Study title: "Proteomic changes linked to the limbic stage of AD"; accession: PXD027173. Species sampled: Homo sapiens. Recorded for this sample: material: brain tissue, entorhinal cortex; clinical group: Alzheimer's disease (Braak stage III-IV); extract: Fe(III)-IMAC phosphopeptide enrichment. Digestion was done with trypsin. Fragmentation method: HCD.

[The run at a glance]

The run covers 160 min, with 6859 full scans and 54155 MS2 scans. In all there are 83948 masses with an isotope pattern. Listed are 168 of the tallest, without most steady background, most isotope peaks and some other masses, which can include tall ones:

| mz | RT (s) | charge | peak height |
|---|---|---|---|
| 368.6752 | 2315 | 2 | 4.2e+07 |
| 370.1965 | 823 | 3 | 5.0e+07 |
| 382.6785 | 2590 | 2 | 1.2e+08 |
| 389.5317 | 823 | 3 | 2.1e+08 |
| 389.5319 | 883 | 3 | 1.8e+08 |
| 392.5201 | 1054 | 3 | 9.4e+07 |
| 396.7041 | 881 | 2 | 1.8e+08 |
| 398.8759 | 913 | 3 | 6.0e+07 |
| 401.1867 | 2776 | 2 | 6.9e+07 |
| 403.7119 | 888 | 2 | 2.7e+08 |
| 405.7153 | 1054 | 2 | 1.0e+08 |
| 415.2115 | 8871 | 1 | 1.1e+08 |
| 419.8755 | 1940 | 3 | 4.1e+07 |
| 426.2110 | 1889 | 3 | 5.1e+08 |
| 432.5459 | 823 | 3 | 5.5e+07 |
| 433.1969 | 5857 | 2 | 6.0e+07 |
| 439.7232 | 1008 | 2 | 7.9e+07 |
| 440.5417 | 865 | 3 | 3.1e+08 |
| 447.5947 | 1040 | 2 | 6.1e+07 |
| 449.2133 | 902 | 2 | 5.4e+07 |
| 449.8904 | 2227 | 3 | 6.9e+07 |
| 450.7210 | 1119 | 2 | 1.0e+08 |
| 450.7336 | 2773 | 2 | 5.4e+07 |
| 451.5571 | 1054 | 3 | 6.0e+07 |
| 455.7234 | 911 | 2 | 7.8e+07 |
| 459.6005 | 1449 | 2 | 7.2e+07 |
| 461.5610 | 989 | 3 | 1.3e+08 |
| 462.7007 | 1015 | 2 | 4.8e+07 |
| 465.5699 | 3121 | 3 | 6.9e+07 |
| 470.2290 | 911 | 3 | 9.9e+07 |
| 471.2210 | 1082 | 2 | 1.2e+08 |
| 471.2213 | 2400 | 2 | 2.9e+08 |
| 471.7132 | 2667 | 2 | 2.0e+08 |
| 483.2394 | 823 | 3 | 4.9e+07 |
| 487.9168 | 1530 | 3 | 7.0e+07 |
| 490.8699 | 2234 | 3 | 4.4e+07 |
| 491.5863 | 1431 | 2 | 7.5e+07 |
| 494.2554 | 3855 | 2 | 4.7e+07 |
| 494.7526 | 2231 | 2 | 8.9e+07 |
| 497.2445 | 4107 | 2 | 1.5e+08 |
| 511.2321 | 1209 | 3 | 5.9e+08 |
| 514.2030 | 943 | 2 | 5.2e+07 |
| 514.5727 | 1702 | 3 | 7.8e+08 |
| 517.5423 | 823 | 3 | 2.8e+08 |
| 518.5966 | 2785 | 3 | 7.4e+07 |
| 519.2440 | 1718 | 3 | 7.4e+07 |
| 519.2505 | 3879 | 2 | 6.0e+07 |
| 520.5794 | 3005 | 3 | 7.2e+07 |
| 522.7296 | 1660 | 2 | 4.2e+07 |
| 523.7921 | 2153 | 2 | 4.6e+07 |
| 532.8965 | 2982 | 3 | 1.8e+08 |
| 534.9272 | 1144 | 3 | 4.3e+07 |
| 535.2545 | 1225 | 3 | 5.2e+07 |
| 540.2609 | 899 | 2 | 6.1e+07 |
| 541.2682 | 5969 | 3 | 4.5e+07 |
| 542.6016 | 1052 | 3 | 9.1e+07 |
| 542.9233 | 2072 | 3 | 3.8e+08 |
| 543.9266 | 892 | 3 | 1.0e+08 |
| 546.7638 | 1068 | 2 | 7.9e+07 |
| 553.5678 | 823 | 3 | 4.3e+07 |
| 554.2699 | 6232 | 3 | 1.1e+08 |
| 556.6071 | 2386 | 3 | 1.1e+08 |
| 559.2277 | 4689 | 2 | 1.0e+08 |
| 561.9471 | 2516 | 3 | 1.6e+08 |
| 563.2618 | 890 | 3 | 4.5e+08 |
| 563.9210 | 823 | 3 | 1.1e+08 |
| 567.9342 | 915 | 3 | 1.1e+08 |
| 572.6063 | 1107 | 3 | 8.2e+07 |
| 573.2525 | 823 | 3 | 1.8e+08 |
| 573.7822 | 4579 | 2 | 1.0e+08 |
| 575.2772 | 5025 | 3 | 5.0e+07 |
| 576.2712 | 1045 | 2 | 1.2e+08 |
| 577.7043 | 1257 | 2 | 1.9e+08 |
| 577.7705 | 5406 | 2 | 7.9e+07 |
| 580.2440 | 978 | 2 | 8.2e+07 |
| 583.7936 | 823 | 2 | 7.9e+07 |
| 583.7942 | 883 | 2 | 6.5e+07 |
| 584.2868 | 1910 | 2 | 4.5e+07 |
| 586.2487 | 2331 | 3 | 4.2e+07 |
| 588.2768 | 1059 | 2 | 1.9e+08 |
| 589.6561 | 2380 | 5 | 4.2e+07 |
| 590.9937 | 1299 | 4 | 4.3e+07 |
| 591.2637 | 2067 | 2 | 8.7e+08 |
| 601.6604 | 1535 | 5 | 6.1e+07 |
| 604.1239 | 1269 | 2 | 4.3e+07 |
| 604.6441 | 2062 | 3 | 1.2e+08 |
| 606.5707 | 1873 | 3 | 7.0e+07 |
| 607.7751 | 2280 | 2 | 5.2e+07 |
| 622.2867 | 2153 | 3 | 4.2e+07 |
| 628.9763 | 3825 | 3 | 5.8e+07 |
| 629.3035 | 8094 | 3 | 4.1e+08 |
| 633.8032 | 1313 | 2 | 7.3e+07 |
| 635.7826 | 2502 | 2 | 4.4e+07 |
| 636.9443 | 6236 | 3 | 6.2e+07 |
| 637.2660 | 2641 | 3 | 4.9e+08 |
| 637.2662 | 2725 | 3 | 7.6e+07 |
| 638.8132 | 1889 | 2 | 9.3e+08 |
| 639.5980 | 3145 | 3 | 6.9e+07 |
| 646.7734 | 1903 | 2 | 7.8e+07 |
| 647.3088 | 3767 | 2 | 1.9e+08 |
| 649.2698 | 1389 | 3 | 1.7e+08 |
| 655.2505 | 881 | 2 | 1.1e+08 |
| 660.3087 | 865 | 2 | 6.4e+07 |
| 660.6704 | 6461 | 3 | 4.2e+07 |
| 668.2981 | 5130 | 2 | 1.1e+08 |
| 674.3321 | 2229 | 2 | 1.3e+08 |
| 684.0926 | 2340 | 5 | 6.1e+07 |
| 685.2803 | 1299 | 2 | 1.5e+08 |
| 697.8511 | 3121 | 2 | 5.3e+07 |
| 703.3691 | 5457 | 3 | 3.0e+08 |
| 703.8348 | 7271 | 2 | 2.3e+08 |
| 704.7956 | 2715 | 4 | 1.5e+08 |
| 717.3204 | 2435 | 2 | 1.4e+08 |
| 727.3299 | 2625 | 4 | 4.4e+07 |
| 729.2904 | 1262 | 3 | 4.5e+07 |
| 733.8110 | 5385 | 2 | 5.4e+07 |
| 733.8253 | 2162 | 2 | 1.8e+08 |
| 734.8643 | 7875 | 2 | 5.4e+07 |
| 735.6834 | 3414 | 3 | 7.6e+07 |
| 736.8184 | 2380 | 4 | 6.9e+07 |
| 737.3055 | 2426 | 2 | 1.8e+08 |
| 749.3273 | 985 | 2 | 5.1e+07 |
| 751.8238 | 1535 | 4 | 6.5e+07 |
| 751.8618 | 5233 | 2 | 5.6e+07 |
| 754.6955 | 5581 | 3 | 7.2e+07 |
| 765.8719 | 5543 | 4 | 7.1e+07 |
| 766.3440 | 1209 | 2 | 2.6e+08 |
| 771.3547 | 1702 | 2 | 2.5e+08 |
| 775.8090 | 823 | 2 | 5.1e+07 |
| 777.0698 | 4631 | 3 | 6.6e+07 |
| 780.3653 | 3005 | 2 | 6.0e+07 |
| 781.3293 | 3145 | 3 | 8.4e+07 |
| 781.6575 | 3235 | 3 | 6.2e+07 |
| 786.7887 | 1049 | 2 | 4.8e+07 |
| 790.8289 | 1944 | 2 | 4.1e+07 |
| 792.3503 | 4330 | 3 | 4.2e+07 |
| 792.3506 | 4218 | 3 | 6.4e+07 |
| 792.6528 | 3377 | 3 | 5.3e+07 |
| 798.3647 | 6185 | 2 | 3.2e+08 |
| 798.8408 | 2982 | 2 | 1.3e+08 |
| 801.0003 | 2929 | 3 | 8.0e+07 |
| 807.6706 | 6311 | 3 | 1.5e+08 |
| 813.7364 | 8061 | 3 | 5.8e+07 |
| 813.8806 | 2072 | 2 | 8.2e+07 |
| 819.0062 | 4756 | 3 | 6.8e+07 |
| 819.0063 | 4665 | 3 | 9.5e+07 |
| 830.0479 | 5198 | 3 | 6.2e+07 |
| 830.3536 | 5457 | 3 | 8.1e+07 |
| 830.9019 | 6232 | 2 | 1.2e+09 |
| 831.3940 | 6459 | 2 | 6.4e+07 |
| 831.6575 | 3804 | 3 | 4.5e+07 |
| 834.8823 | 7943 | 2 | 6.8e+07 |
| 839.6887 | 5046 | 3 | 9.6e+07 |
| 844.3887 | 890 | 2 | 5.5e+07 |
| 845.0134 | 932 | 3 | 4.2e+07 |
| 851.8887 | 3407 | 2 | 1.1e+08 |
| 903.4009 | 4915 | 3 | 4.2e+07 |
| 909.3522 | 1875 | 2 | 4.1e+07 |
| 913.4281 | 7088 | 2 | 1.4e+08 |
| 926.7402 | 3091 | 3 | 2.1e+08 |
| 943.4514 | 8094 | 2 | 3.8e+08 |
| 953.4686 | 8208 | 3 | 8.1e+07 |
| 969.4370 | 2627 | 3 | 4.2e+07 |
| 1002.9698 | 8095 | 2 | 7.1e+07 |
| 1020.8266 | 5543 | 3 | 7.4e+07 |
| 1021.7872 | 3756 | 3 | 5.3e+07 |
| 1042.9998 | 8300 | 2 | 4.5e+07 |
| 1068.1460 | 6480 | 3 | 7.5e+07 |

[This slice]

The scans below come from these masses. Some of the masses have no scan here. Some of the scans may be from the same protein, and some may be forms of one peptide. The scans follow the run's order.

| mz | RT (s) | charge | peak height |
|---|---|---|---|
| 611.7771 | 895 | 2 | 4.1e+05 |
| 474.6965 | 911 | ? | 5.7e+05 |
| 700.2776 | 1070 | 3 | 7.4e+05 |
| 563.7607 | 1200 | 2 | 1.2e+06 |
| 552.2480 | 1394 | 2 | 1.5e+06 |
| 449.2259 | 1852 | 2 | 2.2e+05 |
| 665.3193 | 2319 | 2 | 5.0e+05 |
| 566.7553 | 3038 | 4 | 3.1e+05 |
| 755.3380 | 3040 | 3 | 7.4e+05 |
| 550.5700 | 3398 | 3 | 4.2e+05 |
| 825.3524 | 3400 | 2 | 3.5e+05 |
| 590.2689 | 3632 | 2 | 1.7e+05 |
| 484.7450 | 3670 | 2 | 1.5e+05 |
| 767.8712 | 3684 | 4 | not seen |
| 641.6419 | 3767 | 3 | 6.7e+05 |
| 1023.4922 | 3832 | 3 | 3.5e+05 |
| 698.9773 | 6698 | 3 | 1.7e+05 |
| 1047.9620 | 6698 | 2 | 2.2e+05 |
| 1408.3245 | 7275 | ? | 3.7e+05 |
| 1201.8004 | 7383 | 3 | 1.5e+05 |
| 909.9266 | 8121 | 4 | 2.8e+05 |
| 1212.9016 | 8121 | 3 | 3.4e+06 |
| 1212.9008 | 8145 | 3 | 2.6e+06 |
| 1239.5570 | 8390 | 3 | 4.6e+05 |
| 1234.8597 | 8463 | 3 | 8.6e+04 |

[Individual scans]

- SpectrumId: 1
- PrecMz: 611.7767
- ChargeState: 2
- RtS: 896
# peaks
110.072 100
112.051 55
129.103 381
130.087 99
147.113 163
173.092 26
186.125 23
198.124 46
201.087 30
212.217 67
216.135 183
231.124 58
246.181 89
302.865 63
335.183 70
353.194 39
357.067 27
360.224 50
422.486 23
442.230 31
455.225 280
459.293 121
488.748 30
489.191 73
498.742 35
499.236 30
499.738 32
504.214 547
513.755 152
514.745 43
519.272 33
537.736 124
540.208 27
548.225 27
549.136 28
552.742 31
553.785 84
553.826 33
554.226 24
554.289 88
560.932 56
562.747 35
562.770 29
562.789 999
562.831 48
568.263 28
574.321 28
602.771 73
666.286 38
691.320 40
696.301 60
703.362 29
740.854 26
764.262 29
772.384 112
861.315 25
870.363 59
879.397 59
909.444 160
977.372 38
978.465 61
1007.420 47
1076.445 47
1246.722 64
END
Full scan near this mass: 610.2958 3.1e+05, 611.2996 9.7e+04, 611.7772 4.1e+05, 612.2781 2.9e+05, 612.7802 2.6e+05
Matched peaks: y1 +K 147.11; y2 +V 246.18; y3 +N 360.22; y4 +V 459.29; y5 +D 574.32; y6 +E 703.36; y7 +S(+79.97) 870.36; y8 +H 1007.42; y8^2 504.21; y9^2 +K 568.26; b2 +SK 216.14; b3 +H 353.19; b6 +S(+79.97)ED 764.26; b8 +VN 977.37; b8^2 489.19; b9 +V 1076.45; y1-H2O 129.10; y1-NH3 130.09; y7-H3PO4 772.38; y8-H3PO4 909.44; y8-H3PO4^2 455.23; y9-H3PO4^2 519.27; b2-H2O 198.12; b3-H2O 335.18; b6-H3PO4 666.29; b8-H3PO4 879.40; b9-H3PO4 978.47; p-H3PO4^2 562.79; p-H2O^2 602.77; HS(+79.97)ED internal 549.14; Imm-H 110.07
Suggested sequence: SKHS(+79.97)EDVNVK - 99%

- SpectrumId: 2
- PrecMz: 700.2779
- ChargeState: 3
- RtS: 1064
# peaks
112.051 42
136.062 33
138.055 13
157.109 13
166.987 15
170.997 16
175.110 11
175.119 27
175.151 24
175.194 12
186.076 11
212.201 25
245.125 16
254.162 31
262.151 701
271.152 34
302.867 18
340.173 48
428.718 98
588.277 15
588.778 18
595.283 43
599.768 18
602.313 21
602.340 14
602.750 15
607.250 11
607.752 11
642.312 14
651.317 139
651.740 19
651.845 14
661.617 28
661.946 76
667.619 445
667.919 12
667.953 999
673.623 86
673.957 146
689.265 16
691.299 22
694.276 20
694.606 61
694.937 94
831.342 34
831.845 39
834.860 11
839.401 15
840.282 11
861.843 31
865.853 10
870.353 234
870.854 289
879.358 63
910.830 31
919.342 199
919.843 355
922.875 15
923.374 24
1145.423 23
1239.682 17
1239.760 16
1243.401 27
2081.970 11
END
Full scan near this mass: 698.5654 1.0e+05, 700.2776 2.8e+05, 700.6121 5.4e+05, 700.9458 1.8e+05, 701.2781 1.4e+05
Matched peaks: y1 +R 175.12; y2 +S 262.15; y7^2 428.72; y13^2 831.34; b2 +RN 271.15; b6 840.28; b9 +C(+57.02)NE 1243.40; b14^2 919.34; y1-H2O 157.11; y2-NH3 245.13; y7-NH3 839.40; y14-H3PO4^2 865.85; y15-H3PO4^2 922.88; b3-H3PO4 340.17; b9-H3PO4 1145.42; b14-H3PO4^2 870.35; b14-NH3^2 910.83; p-H3PO4^3 667.62; p-H2O^3 694.28; p-NH3^3 694.61; PR internal 254.16; PRPED internal 595.28; p-H3PO4^3 M+1 667.95; p-NH3^3 M+1 694.94; y13^2 M+1 831.85; b14-H3PO4^2 M+1 870.85; b14^2 M+1 919.84; y15-H3PO4^2 M+1 923.37
Suggested sequence: RNS(+79.97)C(+57.02)NQC(+57.02)NEPRPEDSR - 99%

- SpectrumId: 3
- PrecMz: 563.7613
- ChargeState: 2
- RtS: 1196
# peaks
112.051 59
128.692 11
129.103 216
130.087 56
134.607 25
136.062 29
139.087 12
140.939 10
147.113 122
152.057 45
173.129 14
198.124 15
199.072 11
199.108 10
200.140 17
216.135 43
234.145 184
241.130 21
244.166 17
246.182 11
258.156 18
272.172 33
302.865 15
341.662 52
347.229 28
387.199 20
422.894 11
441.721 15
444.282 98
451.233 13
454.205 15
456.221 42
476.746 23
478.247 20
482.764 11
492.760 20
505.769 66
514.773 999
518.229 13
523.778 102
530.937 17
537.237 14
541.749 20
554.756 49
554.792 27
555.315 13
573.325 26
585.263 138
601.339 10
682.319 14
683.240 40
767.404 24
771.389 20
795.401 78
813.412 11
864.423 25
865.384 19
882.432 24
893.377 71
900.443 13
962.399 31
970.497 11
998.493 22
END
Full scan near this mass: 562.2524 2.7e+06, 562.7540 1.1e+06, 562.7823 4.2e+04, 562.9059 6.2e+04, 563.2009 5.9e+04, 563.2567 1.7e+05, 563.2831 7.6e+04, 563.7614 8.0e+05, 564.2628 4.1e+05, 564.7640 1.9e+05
Matched peaks: y1 +K 147.11; y2 +S 234.15; y3 +L 347.23; y4 +P 444.28; y5 +E 573.33; b2 +TR 258.16; b3 +E 387.20; b5 +S(+79.97)E 683.24; b7 +PL 893.38; y1-H2O 129.10; y1-NH3 130.09; y2-H2O 216.14; y5-H2O 555.32; y7-H3PO4 771.39; b2-NH3 241.13; b4-H3PO4 456.22; b5-H3PO4 585.26; b6-H3PO4 682.32; b6-H3PO4^2 341.66; b7-H3PO4 795.40; b8-H3PO4 882.43; b8-H2O 962.40; b8-H3PO4^2 441.72; a7 865.38; p-H3PO4^2 514.77; p-H2O^2 554.76
Suggested sequence: TRES(+79.97)EPLSK - 99%

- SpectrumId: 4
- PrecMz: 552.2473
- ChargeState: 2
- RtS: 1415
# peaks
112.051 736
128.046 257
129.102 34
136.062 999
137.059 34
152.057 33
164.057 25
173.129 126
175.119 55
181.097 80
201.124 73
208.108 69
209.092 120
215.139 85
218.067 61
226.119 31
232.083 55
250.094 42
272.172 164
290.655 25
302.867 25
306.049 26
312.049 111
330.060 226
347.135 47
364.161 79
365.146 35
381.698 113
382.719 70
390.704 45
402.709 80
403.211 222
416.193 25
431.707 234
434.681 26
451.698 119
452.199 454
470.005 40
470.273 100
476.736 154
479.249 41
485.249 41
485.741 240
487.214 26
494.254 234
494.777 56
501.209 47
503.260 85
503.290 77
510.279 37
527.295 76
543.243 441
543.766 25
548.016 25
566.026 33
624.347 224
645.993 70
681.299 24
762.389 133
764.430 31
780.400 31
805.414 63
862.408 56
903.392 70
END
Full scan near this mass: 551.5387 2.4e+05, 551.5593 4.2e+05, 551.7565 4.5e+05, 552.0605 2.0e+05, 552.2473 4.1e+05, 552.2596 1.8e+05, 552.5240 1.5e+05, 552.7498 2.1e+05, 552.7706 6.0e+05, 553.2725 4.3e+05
Matched peaks: y1 +R 175.12; y2 +P 272.17; y4 +PT 470.27; y5 +G 527.30; y6 +P 624.35; b2 +QP 226.12; y8-H3PO4 780.40; y8-H3PO4^2 390.70; b2-H2O 208.11; b2-NH3 209.09; p-H3PO4^2 503.26; p-H2O^2 543.24
Suggested sequence: QPSS(+79.97)PGPTPR - 60%; QPS(+79.97)SPGPTPR - 35%

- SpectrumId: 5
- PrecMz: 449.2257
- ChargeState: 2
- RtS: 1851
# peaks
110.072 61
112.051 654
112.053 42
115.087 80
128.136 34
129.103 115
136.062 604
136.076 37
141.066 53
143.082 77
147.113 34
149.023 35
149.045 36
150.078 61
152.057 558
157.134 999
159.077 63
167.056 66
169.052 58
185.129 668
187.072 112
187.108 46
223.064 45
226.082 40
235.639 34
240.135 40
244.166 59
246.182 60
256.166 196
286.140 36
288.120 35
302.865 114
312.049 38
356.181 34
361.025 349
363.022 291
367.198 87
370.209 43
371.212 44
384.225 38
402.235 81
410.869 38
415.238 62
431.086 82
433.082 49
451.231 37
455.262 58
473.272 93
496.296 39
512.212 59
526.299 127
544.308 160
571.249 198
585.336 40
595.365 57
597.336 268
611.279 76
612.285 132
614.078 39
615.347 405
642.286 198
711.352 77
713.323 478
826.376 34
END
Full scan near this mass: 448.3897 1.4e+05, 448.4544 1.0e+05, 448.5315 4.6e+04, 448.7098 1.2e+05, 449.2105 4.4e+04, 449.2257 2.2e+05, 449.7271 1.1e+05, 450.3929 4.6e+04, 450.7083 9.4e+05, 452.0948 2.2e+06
Matched peaks: y1 +K 147.11; y2 +V 246.18; y5 +ASS(+79.97) 571.25; y6 +A 642.29; y7 +A 713.32; b2 +AL 185.13; b3 +A 256.17; y1-H2O 129.10; y4-H3PO4 402.24; y5-H3PO4 473.27; y6-H3PO4 544.31; y7-H3PO4 615.35; a2 157.13
Suggested sequence: ALAAASS(+79.97)VK - 55%; ALAAAS(+79.97)SVK - 40%

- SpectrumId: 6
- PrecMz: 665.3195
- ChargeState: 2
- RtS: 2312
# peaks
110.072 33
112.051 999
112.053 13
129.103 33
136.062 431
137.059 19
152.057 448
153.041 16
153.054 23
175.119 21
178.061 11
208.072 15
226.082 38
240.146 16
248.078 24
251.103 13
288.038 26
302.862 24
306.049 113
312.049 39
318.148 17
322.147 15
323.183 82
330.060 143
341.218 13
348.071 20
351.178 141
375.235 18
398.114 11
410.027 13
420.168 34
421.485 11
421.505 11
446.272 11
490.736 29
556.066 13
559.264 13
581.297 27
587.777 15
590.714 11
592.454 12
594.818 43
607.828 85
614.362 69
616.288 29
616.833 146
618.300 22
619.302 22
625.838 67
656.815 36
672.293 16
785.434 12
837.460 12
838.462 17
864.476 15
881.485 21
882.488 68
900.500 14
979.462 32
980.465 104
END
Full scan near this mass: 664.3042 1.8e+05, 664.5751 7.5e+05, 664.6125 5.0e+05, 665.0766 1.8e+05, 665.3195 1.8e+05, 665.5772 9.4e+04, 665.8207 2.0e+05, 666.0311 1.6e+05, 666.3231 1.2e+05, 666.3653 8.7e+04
Matched peaks: y1 +R 175.12; y3 +LS 375.24; y4 +A 446.27; y6 +PA 614.36; y9 +PTS(+79.97) 979.46; b4 351.18; y9-H3PO4 881.49; b7-H3PO4 618.30; a2 129.10; a4 323.18; Imm-H 110.07
Suggested sequence: VGGHPTS(+79.97)PAALSR - 70%; VGGHPT(+79.97)SPAALSR - 20%

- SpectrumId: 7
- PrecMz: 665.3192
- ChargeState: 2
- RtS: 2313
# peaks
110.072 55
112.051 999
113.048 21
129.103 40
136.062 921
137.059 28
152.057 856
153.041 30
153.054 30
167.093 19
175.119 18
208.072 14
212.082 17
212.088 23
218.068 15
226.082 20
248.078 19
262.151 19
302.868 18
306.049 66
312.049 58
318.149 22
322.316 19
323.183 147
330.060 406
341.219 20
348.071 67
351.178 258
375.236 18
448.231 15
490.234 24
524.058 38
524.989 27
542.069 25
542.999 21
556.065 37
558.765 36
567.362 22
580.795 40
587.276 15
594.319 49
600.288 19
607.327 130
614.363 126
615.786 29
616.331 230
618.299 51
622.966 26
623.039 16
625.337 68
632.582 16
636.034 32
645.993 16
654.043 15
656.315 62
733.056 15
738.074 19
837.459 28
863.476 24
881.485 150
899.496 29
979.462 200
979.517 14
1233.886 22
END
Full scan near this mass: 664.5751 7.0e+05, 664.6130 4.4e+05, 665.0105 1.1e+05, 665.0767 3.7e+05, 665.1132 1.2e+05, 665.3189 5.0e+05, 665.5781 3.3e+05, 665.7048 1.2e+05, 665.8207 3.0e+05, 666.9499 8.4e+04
Matched peaks: y1 +R 175.12; y2 +S 262.15; y3 +L 375.24; y6 +PAA 614.36; y9 +PTS(+79.97) 979.46; y9^2 490.23; y10^2 +H 558.77; y11^2 +G 587.28; y12^2 +G 615.79; b4 351.18; b5 +P 448.23; y9-H3PO4 881.49; b7-H3PO4 618.30; a2 129.10; a4 323.18; p-H3PO4^2 616.33; p-H2O^2 656.32; Imm-H 110.07
Suggested sequence: VGGHPTS(+79.97)PAALSR - 75%; VGGHPT(+79.97)SPAALSR - 20%

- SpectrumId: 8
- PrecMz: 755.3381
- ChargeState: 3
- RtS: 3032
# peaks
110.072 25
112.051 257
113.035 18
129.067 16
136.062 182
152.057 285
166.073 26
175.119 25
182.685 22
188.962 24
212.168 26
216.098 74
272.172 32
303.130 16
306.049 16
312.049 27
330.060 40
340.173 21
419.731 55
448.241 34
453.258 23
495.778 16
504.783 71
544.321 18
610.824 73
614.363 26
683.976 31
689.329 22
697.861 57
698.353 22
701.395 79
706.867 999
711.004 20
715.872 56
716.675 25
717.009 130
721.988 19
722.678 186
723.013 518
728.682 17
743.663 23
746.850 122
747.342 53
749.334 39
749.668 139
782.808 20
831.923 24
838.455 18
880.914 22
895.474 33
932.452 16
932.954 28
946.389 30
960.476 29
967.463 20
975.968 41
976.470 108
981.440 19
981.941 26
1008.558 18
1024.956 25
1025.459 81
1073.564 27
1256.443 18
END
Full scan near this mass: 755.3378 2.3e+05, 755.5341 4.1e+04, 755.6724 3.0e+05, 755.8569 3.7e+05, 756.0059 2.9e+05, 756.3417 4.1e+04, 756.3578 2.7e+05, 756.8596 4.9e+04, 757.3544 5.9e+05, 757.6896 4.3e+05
Matched peaks: y1 +R 175.12; y2 +P 272.17; y5 +TQI 614.36; y6 +S 701.40; y7 +H 838.46; y7^2 419.73; y8 +G 895.47; y8^2 448.24; y9 +L 1008.56; y9^2 504.78; y11^2 +PD 610.82; y17^2 981.44; y18^2 +S 1024.96; b2 +TN 216.10; b3 +S 303.13; b11 1256.44; y9-H2O^2 495.78; y17-H3PO4^2 932.45; y18-H3PO4^2 975.97; b9-H3PO4 946.39; p-H3PO4^3 722.68; p-H2O^3 749.33; p-NH3^3 749.67; Imm-H 110.07; y17-H3PO4^2 M+1 932.95; y17^2 M+1 981.94
Suggested sequence: TNSSDSERS(+79.97)PDLGHSTQIPR - 55%; TNSS(+79.97)DSERSPDLGHSTQIPR - 30%; TNSSDS(+79.97)ERSPDLGHSTQIPR - 10%

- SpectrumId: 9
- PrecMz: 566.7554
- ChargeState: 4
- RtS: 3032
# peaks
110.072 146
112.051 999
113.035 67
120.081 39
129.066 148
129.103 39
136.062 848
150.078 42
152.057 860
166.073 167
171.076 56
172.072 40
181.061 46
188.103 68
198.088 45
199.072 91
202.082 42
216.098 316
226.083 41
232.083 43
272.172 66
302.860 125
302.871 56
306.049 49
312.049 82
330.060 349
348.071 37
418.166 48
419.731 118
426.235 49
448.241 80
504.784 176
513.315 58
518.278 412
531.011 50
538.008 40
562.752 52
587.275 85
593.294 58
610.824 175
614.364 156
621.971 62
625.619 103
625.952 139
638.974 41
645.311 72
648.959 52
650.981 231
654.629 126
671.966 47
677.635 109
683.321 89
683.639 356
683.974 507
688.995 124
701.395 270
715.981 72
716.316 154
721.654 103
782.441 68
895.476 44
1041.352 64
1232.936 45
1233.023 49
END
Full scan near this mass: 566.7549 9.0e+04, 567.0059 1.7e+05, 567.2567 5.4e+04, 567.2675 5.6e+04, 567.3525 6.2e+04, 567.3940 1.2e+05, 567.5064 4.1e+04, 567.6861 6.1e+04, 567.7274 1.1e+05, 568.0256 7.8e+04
Matched peaks: y2 +PR 272.17; y4 +QI 513.32; y5 +T 614.36; y6 +S 701.40; y7^2 +H 419.73; y8 +G 895.48; y8^2 448.24; y9^2 +L 504.78; y11^2 +PD 610.82; y15^3 587.28; y16^3 +D 625.62; y17^3 +S 654.63; y18^3 +S 683.64; y19^3 +N 721.65; b2 +TN 216.10; b2-H2O 198.09; b2-NH3 199.07; a2 188.10; Imm-H 110.07; y16^3 M+1 625.95; y18^3 M+1 683.97
Suggested sequence: TNSSDSERS(+79.97)PDLGHSTQIPR - 40%; TNSS(+79.97)DSERSPDLGHSTQIPR - 20%; TNS(+79.97)SDSERSPDLGHSTQIPR - 20%; TNSSDS(+79.97)ERSPDLGHSTQIPR - 15%

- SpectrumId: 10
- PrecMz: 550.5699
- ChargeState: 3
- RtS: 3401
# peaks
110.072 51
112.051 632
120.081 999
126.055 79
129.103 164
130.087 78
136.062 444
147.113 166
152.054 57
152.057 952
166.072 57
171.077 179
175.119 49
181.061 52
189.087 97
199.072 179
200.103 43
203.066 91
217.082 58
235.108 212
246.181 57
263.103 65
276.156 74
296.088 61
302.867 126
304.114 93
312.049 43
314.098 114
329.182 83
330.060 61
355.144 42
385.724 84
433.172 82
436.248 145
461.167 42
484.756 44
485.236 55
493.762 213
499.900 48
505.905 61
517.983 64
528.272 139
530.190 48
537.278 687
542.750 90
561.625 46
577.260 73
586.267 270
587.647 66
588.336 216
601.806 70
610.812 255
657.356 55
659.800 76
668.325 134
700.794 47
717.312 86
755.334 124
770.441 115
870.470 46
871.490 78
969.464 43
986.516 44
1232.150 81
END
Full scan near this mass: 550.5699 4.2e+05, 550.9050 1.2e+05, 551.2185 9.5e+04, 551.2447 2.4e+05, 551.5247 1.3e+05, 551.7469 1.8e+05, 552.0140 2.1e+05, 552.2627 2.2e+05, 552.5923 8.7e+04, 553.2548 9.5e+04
Matched peaks: y1 +K 147.11; y2 +E 276.16; y5 +PSK 588.34; y6 +S(+79.97) 755.33; y8 +TL 969.46; y8^2 485.24; y9^2 +D 542.75; y10^2 +S 586.27; y11^2 +F 659.80; y12^2 +D 717.31; b2 +ES 217.08; y1-H2O 129.10; y1-NH3 130.09; y6-H3PO4 657.36; y6-H3PO4^2 329.18; y7-H3PO4 770.44; y7-H3PO4^2 385.72; y8-H3PO4 871.49; y8-H3PO4^2 436.25; y9-H3PO4 986.52; y9-H3PO4^2 493.76; y10-H3PO4^2 537.28; y10-H2O^2 577.26; y11-H3PO4^2 610.81; y12-H3PO4^2 668.33; b2-H2O 199.07; b3-H2O 314.10; b4-H2O 461.17; a2 189.09; a3 304.11; SD internal 203.07; FS internal 235.11; DF internal 263.10; Imm-F 120.08
Suggested sequence: ESDFSDTLS(+79.97)PSKEK - 99%

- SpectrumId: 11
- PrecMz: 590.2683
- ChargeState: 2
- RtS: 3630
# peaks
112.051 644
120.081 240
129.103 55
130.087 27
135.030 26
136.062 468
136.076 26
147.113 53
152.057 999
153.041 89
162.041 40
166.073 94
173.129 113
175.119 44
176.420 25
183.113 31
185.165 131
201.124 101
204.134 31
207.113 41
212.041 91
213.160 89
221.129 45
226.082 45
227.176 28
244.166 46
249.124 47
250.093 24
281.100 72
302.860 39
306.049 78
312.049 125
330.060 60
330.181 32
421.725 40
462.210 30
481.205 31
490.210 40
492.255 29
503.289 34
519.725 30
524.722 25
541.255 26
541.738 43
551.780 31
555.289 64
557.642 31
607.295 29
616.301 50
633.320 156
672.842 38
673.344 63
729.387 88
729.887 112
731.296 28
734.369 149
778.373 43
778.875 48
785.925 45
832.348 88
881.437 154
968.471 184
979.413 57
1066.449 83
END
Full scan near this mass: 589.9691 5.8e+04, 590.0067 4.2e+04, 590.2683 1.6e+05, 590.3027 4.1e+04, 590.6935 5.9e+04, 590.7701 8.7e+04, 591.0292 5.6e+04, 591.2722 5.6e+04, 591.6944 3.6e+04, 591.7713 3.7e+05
Matched peaks: y1 +K 147.11; y2 +G 204.13; y7 731.30; y8 +T 832.35; y9 +F 979.41; y9^2 490.21; y10 +S 1066.45; b2 +IS 201.12; y1-H2O 129.10; y1-NH3 130.09; y7-H3PO4 633.32; y8-H3PO4 734.37; y9-H3PO4 881.44; y9-H2O^2 481.21; y10-H3PO4 968.47; y10-H2O^2 524.72; b2-H2O 183.11; b3-H2O 330.18; a2 173.13; Imm-F 120.08
Suggested sequence: ISFTGS(+79.97)TTTGK - 40%; ISFTGST(+79.97)TTGK - 25%; ISFTGSTT(+79.97)TGK - 20%; ISFTGSTTT(+79.97)GK - 15%

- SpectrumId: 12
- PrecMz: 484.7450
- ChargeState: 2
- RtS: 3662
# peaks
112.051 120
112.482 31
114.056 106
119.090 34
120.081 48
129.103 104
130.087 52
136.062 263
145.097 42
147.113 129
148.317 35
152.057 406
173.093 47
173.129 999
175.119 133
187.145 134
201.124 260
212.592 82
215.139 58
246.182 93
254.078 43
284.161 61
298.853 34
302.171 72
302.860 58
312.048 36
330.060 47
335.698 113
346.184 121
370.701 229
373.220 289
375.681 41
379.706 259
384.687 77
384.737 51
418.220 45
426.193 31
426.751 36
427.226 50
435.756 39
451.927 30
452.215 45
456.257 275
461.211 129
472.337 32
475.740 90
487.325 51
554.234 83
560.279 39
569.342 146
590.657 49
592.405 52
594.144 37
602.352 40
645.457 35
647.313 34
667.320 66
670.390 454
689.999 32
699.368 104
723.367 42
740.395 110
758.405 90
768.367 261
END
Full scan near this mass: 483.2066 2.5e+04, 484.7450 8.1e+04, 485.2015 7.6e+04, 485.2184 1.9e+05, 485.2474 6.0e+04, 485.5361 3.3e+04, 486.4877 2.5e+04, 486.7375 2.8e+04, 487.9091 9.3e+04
Matched peaks: y1 +R 175.12; y3 +PT 373.22; y4 +T(+79.97) 554.23; y5 +L 667.32; y6 +T 768.37; y6^2 384.69; b2 +SL 201.12; b3 +T 302.17; y4-H3PO4 456.26; y5-H3PO4 569.34; y6-H3PO4 670.39; y6-H3PO4^2 335.70; y6-H2O^2 375.68; b3-H2O 284.16; a2 173.13; p-H3PO4^2 435.76; p-H2O^2 475.74; LT-CO internal 187.15; LT internal 215.14
Suggested sequence: SLTLT(+79.97)PTR - 99%

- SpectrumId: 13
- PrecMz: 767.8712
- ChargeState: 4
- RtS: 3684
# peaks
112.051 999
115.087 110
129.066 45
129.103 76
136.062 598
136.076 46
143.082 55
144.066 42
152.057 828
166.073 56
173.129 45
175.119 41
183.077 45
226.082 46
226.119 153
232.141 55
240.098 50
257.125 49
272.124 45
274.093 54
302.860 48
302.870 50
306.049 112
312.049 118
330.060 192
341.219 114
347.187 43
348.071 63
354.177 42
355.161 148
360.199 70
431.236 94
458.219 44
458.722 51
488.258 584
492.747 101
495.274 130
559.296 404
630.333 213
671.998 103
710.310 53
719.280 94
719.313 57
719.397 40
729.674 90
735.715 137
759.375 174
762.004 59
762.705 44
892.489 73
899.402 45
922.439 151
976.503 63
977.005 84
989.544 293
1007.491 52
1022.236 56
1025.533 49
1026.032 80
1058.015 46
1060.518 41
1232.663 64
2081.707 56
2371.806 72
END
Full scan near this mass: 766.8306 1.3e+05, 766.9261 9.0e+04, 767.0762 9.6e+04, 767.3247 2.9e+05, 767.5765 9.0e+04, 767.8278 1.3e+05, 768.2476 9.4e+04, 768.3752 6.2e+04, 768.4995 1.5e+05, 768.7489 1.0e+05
Matched peaks: y3 +PPK 341.22; y8 892.49; y9 +P 989.54; y9^2 495.27; y17^2 976.50; y1-H2O 129.10; b5-H2O 354.18; b10-H3PO4 922.44; y17^2 M+1 977.01
Suggested sequence: GSGVAQS(+79.97)PQQPPPQQQQQQPPQQPTPPK - 55%

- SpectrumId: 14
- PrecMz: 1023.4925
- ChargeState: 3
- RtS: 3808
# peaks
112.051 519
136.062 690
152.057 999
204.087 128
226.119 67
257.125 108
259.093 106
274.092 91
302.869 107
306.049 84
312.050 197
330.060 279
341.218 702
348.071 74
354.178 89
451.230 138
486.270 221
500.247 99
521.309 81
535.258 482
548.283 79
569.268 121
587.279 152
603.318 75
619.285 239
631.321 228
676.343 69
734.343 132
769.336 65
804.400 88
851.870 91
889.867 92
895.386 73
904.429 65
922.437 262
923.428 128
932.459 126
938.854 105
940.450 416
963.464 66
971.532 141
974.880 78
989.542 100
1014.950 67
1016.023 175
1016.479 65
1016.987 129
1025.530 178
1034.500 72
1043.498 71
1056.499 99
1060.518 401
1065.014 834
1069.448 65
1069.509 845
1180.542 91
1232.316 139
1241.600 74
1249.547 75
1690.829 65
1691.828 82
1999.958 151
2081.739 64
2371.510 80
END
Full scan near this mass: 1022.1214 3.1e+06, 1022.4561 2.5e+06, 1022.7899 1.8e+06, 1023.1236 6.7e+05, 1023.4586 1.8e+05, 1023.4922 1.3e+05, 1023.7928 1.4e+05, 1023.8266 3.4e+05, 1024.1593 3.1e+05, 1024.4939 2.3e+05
Matched peaks: y3 +PPK 341.22; y5 +PT(+79.97) 619.29; y9 1069.51; y9^2 535.26; y17^2 1016.48; y18^2 +P 1065.01; y21^2 +PQQ 1241.60; b6 500.25; b7 +S 587.28; b10 +PQQ 940.45; b19 1999.96; y5-H3PO4 521.31; y9-H3PO4 971.53; y9-H3PO4^2 486.27; y10-NH3 1180.54; y18-H3PO4^2 1016.02; y18-NH3^2 1056.50; b5-H2O 354.18; b7-H2O 569.27; b10-H2O 922.44; b10-NH3 923.43; PQ internal 226.12; QQ internal 257.13; PQQP internal 451.23; PQQPP internal 548.28; PPPQQQ internal 676.34; y17^2 M+1 1016.99
Suggested sequence: GSGVAQSPQQPPPQQQQQQPPQQPT(+79.97)PPK - 90%

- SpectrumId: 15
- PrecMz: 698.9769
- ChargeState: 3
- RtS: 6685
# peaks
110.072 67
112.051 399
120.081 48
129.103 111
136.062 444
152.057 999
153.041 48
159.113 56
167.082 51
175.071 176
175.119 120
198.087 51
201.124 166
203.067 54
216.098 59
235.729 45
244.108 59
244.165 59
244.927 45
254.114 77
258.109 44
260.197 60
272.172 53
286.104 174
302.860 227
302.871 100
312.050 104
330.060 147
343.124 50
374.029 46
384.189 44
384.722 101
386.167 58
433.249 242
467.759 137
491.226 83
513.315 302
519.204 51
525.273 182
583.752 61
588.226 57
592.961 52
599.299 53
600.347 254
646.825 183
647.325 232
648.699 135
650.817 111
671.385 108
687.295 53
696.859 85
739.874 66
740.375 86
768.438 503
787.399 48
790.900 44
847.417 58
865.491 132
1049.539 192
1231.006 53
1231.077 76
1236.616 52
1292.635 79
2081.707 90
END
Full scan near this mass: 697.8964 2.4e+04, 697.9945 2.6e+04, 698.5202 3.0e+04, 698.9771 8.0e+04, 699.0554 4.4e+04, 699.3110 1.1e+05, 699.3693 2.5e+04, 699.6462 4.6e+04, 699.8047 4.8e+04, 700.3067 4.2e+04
Matched peaks: y1 +R 175.12; y4 +PLQ 513.32; y5 +S 600.35; y6 +A 671.39; y7 +P 768.44; y7^2 384.72; y8 +P 865.49; y8^2 433.25; y9-H3PO4^2 467.76; y10-H3PO4 1049.54; y10-H3PO4^2 525.27; y12-H3PO4 1292.64; y12-H3PO4^2 646.83; y14-H3PO4^2 739.87; y17-H3PO4^2 847.42; b3-NH3 286.10; b4-NH3 343.12; b7-NH3 588.23; b8-NH3 687.30; TGG-H2O internal 198.09; TGG internal 216.10; y12-H3PO4^2 M+1 647.33; y14-H3PO4^2 M+1 740.38
Suggested sequence: NSTGGTSVGWDS(+79.97)PPASPLQR selected as M+1 - 90%

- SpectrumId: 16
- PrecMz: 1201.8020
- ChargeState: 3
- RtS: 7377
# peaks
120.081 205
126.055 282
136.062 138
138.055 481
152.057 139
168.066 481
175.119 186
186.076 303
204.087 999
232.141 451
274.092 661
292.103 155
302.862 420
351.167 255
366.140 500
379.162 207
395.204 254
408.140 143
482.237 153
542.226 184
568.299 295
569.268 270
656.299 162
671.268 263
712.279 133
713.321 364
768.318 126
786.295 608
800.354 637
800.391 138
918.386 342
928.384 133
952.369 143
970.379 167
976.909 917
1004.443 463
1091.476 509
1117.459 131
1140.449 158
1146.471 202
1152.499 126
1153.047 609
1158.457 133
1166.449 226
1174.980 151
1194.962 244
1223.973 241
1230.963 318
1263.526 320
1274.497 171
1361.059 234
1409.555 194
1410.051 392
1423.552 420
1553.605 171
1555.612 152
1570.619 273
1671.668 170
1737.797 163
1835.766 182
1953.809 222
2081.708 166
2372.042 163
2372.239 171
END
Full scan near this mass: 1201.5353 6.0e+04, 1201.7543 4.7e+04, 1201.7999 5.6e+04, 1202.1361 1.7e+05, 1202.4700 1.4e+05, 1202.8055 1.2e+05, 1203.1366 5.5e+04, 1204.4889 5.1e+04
Matched peaks: y1 +R 175.12; y2 +G 232.14; y3 +Y 395.20; y4 +S 482.24; y5 +S 569.27; y6 +S 656.30; y7 +G 713.32; y8 +S 800.35; y10 +GF 1004.44; y11 +S 1091.48; y13 +GD 1263.53; y14 +C(+57.02) 1423.55; y14^2 712.28; y15 +F 1570.62; y16 +T 1671.67; y18^2 +PS 928.38; y19^2 +P 976.91; y22^2 +PDS(+79.97) 1166.45; y23^2 +G 1194.96; y28^2 1409.56; b4 379.16; b5 +Y 542.23; b6 +E 671.27; b7 +D 786.30; b9 +PS 970.38; b11 +ST 1158.46; y22-H3PO4^2 1117.46; b9-H2O 952.37; b11-H2O 1140.45; b16-H3PO4 1553.61; a4 351.17; YED internal 408.14; Imm-F 120.08; y28^2 M+1 1410.05
Suggested sequence: SSGFYEDPSSTGGPDS(+79.97)PPSTFC(+57.02)GDSGFSGSSSYGR - 99%

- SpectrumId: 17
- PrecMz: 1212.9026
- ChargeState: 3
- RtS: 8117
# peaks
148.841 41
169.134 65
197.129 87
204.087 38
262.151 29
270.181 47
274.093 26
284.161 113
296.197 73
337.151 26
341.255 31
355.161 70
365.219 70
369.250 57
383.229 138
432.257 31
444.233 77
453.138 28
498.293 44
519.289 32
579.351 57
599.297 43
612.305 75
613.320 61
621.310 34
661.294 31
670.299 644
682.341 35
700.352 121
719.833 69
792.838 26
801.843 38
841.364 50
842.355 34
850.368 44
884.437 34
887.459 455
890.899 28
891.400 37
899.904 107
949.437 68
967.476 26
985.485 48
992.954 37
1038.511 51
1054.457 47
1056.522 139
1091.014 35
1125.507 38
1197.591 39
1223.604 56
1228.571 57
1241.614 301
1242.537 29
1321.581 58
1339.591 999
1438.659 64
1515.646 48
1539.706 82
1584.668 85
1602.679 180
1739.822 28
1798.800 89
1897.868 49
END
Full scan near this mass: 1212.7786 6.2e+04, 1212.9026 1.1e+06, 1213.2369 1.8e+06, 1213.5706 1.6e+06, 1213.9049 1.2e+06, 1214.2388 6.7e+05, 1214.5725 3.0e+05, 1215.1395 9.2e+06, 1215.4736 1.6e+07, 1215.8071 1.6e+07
Matched peaks: y2 +SR 262.15; y4 +GL 432.26; y5 +S 519.29; y9 887.46; y9^2 444.23; y10 +S(+79.97) 1054.46; y12 +ST 1242.54; y13 +P 1339.59; y13^2 670.30; y14 +V 1438.66; y14^2 719.83; y15 +T 1539.71; y17 +SL 1739.82; b3 +VGL 270.18; b4 +V 369.25; b5 +E 498.29; b6 +D 613.32; b7 +S 700.35; b9 +PS 884.44; b10 +T 985.49; b11 +A 1056.52; b13 +GD 1228.57; b16 +GDD 1515.65; b17 +S 1602.68; b19 +PV 1798.80; b20 +V 1897.87; y13-H3PO4 1241.61; y13-H2O 1321.58; y13-H3PO4^2 621.31; y13-H2O^2 661.29; b7-H2O 682.34; b10-H2O 967.48; b11-H2O 1038.51; b17-H2O 1584.67; a4 341.26; PV-CO internal 169.13; PV internal 197.13; SPV internal 284.16; PVV internal 296.20; SPVV internal 383.23; PSTS(+79.97) internal 453.14
Suggested sequence: VGLVEDSPSTAGDGDDSPVVSLTVPSTS(+79.97)PPSSSGLSR - 55%; VGLVEDSPSTAGDGDDSPVVSLTVPS(+79.97)TSPPSSSGLSR - 40%

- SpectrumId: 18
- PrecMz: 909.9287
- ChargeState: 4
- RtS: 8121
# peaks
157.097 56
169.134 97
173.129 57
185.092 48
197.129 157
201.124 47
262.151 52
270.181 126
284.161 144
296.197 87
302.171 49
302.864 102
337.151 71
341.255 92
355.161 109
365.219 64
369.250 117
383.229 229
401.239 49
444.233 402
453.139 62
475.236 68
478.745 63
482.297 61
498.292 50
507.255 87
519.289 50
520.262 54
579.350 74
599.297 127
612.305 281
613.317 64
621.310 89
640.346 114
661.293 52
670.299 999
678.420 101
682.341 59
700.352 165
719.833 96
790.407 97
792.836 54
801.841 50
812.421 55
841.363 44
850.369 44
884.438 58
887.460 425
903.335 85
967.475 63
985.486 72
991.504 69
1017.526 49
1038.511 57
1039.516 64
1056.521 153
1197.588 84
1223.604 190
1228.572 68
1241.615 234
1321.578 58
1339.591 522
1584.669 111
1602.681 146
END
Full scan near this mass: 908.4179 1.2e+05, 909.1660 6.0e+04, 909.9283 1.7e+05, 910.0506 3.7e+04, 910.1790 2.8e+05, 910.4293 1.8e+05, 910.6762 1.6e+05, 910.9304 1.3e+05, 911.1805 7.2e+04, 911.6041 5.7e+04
Matched peaks: y2 +SR 262.15; y5 +SGL 519.29; y8 +PSS 790.41; y9 +P 887.46; y9^2 444.23; y13 1339.59; y13^2 670.30; y14^2 +V 719.83; b2 +VG 157.10; b3 +L 270.18; b4 +V 369.25; b5 +E 498.29; b6 +D 613.32; b7 +S 700.35; b9 +PS 884.44; b10 +T 985.49; b11 +A 1056.52; b13 +GD 1228.57; b17 1602.68; y10-H2O^2 478.75; y13-H3PO4 1241.62; y13-H2O 1321.58; y13-H3PO4^2 621.31; y13-H2O^2 661.29; b7-H2O 682.34; b10-H2O 967.48; b11-H2O 1038.51; b17-H2O 1584.67; a4 341.26; PV-CO internal 169.13; SL-CO internal 173.13; SP internal 185.09; PV internal 197.13; SL internal 201.12; SPV internal 284.16; PVV internal 296.20; SLT internal 302.17; SPVV internal 383.23; VSLT internal 401.24; PS(+79.97)TS internal 453.14; b11-H2O M+1 1039.52
Suggested sequence: VGLVEDSPSTAGDGDDSPVVSLTVPS(+79.97)TSPPSSSGLSR - 70%; VGLVEDSPSTAGDGDDSPVVSLTVPSTS(+79.97)PPSSSGLSR - 20%

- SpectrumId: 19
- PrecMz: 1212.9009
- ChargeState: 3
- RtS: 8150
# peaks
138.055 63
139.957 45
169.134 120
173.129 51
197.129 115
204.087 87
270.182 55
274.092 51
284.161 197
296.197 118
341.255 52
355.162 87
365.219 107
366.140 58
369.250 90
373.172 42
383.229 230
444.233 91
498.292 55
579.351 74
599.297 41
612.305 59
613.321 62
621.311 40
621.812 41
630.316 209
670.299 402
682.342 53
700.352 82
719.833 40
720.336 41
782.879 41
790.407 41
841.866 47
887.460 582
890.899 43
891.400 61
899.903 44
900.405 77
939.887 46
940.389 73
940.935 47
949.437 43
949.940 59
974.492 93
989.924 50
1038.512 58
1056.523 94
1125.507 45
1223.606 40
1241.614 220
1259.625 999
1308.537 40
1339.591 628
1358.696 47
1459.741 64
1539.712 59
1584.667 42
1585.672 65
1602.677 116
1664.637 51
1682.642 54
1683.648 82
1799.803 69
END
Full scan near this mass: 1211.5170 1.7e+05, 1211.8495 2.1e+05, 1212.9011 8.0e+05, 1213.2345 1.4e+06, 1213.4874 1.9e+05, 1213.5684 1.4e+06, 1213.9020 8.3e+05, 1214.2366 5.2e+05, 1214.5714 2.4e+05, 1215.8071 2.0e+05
Matched peaks: y8 790.41; y9 +P 887.46; y9^2 444.23; y10 +S 974.49; y13 +PS(+79.97)T 1339.59; y13^2 670.30; y14^2 +V 719.83; y15 +T 1539.71; b3 +VGL 270.18; b4 +V 369.25; b5 +E 498.29; b6 +D 613.32; b7 +S 700.35; b11 1056.52; b17 1602.68; y13-H3PO4 1241.61; y13-H3PO4^2 621.31; b7-H2O 682.34; b11-H2O 1038.51; b17-H2O 1584.67; a4 341.26; PV-CO internal 169.13; PV internal 197.13; SPV internal 284.16; PVV internal 296.20; SPST internal 373.17; SPVV internal 383.23; y13-H3PO4^2 M+1 621.81; y14^2 M+1 720.34; b17-H2O M+1 1585.67
Suggested sequence: VGLVEDSPSTAGDGDDSPVVSLTVPS(+79.97)TSPPSSSGLSR - 40%; VGLVEDSPSTAGDGDDS(+79.97)PVVSLTVPSTSPPSSSGLSR - 20%; VGLVEDSPSTAGDGDDSPVVS(+79.97)LTVPSTSPPSSSGLSR - 20%; VGLVEDSPSTAGDGDDSPVVSLT(+79.97)VPSTSPPSSSGLSR - 5%

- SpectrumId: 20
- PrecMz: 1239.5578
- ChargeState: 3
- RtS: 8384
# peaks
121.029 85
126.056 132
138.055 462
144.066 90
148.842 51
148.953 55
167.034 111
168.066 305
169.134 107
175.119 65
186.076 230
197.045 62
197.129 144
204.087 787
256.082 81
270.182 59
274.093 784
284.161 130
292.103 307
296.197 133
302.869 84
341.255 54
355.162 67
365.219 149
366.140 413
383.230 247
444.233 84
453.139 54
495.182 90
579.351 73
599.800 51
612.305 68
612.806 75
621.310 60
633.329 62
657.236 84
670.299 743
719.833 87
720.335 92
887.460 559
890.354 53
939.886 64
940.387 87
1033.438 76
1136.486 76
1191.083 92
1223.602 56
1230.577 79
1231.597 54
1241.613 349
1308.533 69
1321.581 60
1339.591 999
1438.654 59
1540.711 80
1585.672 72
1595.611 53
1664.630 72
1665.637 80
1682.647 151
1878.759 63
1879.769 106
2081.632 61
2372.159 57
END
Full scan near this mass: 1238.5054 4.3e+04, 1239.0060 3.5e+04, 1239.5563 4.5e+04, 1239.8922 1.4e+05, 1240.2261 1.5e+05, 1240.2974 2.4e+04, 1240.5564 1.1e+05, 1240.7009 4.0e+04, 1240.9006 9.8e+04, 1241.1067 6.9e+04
Matched peaks: y1 +R 175.12; y9 887.46; y9^2 444.23; y13 1339.59; y13^2 670.30; y14 +V 1438.65; y14^2 719.83; b3 +VGL 270.18; b11 1136.49; b13 +GD 1308.53; b16 +GDD 1595.61; b17 +S 1682.65; b19 +PV 1878.76; y13-H3PO4 1241.61; y13-H2O 1321.58; y13-H3PO4^2 621.31; b17-H2O 1664.63; SPV internal 284.16; PVV internal 296.20; SPVV internal 383.23; S(+79.97)PST internal 453.14; y14^2 M+1 720.34; b17-H2O M+1 1665.64; b19 M+1 1879.77
Suggested sequence: VGLVEDS(+79.97)PSTAGDGDDSPVVSLTVPSTS(+79.97)PPSSSGLSR - 65%; VGLVEDSPS(+79.97)TAGDGDDSPVVSLTVPSTS(+79.97)PPSSSGLSR - 10%; VGLVEDS(+79.97)PSTAGDGDDSPVVSLTVPST(+79.97)SPPSSSGLSR - 10%

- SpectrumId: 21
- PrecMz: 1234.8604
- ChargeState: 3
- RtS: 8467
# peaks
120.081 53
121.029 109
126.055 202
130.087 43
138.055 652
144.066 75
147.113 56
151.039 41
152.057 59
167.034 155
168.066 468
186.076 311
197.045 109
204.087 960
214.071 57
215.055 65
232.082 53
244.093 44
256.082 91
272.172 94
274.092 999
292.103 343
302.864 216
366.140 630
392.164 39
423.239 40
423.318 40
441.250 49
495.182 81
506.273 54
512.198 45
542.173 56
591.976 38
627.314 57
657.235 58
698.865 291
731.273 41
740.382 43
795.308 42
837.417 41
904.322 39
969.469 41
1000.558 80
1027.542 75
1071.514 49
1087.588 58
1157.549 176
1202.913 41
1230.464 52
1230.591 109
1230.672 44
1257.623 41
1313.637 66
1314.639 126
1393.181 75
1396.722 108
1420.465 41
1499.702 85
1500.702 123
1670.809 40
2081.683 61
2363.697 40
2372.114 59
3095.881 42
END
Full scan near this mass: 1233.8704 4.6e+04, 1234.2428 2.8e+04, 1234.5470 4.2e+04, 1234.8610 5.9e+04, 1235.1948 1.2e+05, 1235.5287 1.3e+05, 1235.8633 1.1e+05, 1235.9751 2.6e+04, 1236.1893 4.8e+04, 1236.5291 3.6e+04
Matched peaks: y1 +K 147.11; y3 +FF 441.25; y5 +GE 627.31; y8 +DQV 969.47; y10 +ST 1157.55; y12 +GV 1313.64; y14 +GE 1499.70; y1-NH3 130.09; y3-H2O 423.24; y7-NH3 837.42; Imm-F 120.08; y14 M+1 1500.70
Suggested sequence: TDADS(+79.97)ESDNSDNNTIFVQGLGEGVSTDQVGEFFK - 20%; TDADSES(+79.97)DNSDNNTIFVQGLGEGVSTDQVGEFFK - 15%; T(+79.97)DADSESDNSDNNTIFVQGLGEGVSTDQVGEFFK - 10%; TDADSESDNS(+79.97)DNNTIFVQGLGEGVSTDQVGEFFK - 10%

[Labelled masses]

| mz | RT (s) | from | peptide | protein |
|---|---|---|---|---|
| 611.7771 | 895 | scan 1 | SKHS(+79.97)EDVNVK | SLC16A7 |
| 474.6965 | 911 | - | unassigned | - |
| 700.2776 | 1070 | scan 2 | RNS(+79.97)C(+57.02)NQC(+57.02)NEPRPEDSR | TAF15 |
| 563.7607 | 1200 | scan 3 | TRES(+79.97)EPLSK | SLC16A7 |
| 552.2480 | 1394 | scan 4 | QPSS(+79.97)PGPTPR (site uncertain) | SNTA1 |
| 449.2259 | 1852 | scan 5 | ALAAASS(+79.97)VK (site uncertain) | DCLK2 |
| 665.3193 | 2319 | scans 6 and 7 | VGGHPTS(+79.97)PAALSR (site uncertain) | DACT3 |
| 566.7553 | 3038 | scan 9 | TNSSDSERS(+79.97)PDLGHSTQIPR (site uncertain) | PACS1 |
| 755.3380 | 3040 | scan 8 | TNSSDSERS(+79.97)PDLGHSTQIPR (site uncertain) | PACS1 |
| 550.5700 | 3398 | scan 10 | ESDFSDTLS(+79.97)PSKEK | SLMAP |
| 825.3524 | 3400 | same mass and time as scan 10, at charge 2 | ESDFSDTLS(+79.97)PSKEK | SLMAP |
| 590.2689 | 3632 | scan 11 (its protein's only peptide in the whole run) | ISFTGS(+79.97)TTTGK (site uncertain) | ALDH5A1 (rests on one peptide) |
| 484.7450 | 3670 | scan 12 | SLTLT(+79.97)PTR | CCDC88A |
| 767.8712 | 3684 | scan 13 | GSGVAQS(+79.97)PQQPPPQQQQQQPPQQPTPPK (uncertain) | PACS1, if the peptide is right |
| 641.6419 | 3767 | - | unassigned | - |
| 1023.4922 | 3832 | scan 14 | GSGVAQSPQQPPPQQQQQQPPQQPT(+79.97)PPK | PACS1 |
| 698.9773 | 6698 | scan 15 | NSTGGTSVGWDS(+79.97)PPASPLQR selected as M+1 | SNTA1 |
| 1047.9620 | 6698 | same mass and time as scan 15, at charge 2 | NSTGGTSVGWDS(+79.97)PPASPLQR selected as M+1 | SNTA1 |
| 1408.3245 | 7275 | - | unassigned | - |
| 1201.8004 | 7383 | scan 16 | SSGFYEDPSSTGGPDS(+79.97)PPSTFC(+57.02)GDSGFSGSSSYGR | DACT3 |
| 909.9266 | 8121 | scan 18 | VGLVEDSPSTAGDGDDSPVVSLTVPS(+79.97)TSPPSSSGLSR (site uncertain) | PACS1 |
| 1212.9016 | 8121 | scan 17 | VGLVEDSPSTAGDGDDSPVVSLTVPSTS(+79.97)PPSSSGLSR (site uncertain) | PACS1 |
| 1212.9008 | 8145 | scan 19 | VGLVEDSPSTAGDGDDSPVVSLTVPS(+79.97)TSPPSSSGLSR (site uncertain) | PACS1 |
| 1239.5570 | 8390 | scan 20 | VGLVEDS(+79.97)PSTAGDGDDSPVVSLTVPSTS(+79.97)PPSSSGLSR (site uncertain) | PACS1 |
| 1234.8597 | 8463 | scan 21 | TDADS(+79.97)ESDNSDNNTIFVQGLGEGVSTDQVGEFFK (only a guess) | TAF15, if the peptide is right |

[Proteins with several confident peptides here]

- Scans 1 and 3: 2 peptides of Monocarboxylate transporter 2 (SLC16A7, O60669). These scans cover residues 445-463 of its 478 residues.
- Scans 4 and 15: 2 peptides of Alpha-1-syntrophin (SNTA1, Q13424). These scans cover residues 178-207 of its 505 residues.
- Scans 6, 7 and 16: 2 peptides of Dapper homolog 3 (DACT3, Q96B18). These scans cover residues 114-148 and 310-322 of its 629 residues.
- Scans 8, 9, 14, 17, 18, 19 and 20: 3 peptides of Phosphofurin acidic cluster sorting protein 1 (PACS1, Q6VY07). These scans cover residues 22-49, 526-545 and 754-790 of its 963 residues. Scan 13 may belong here too.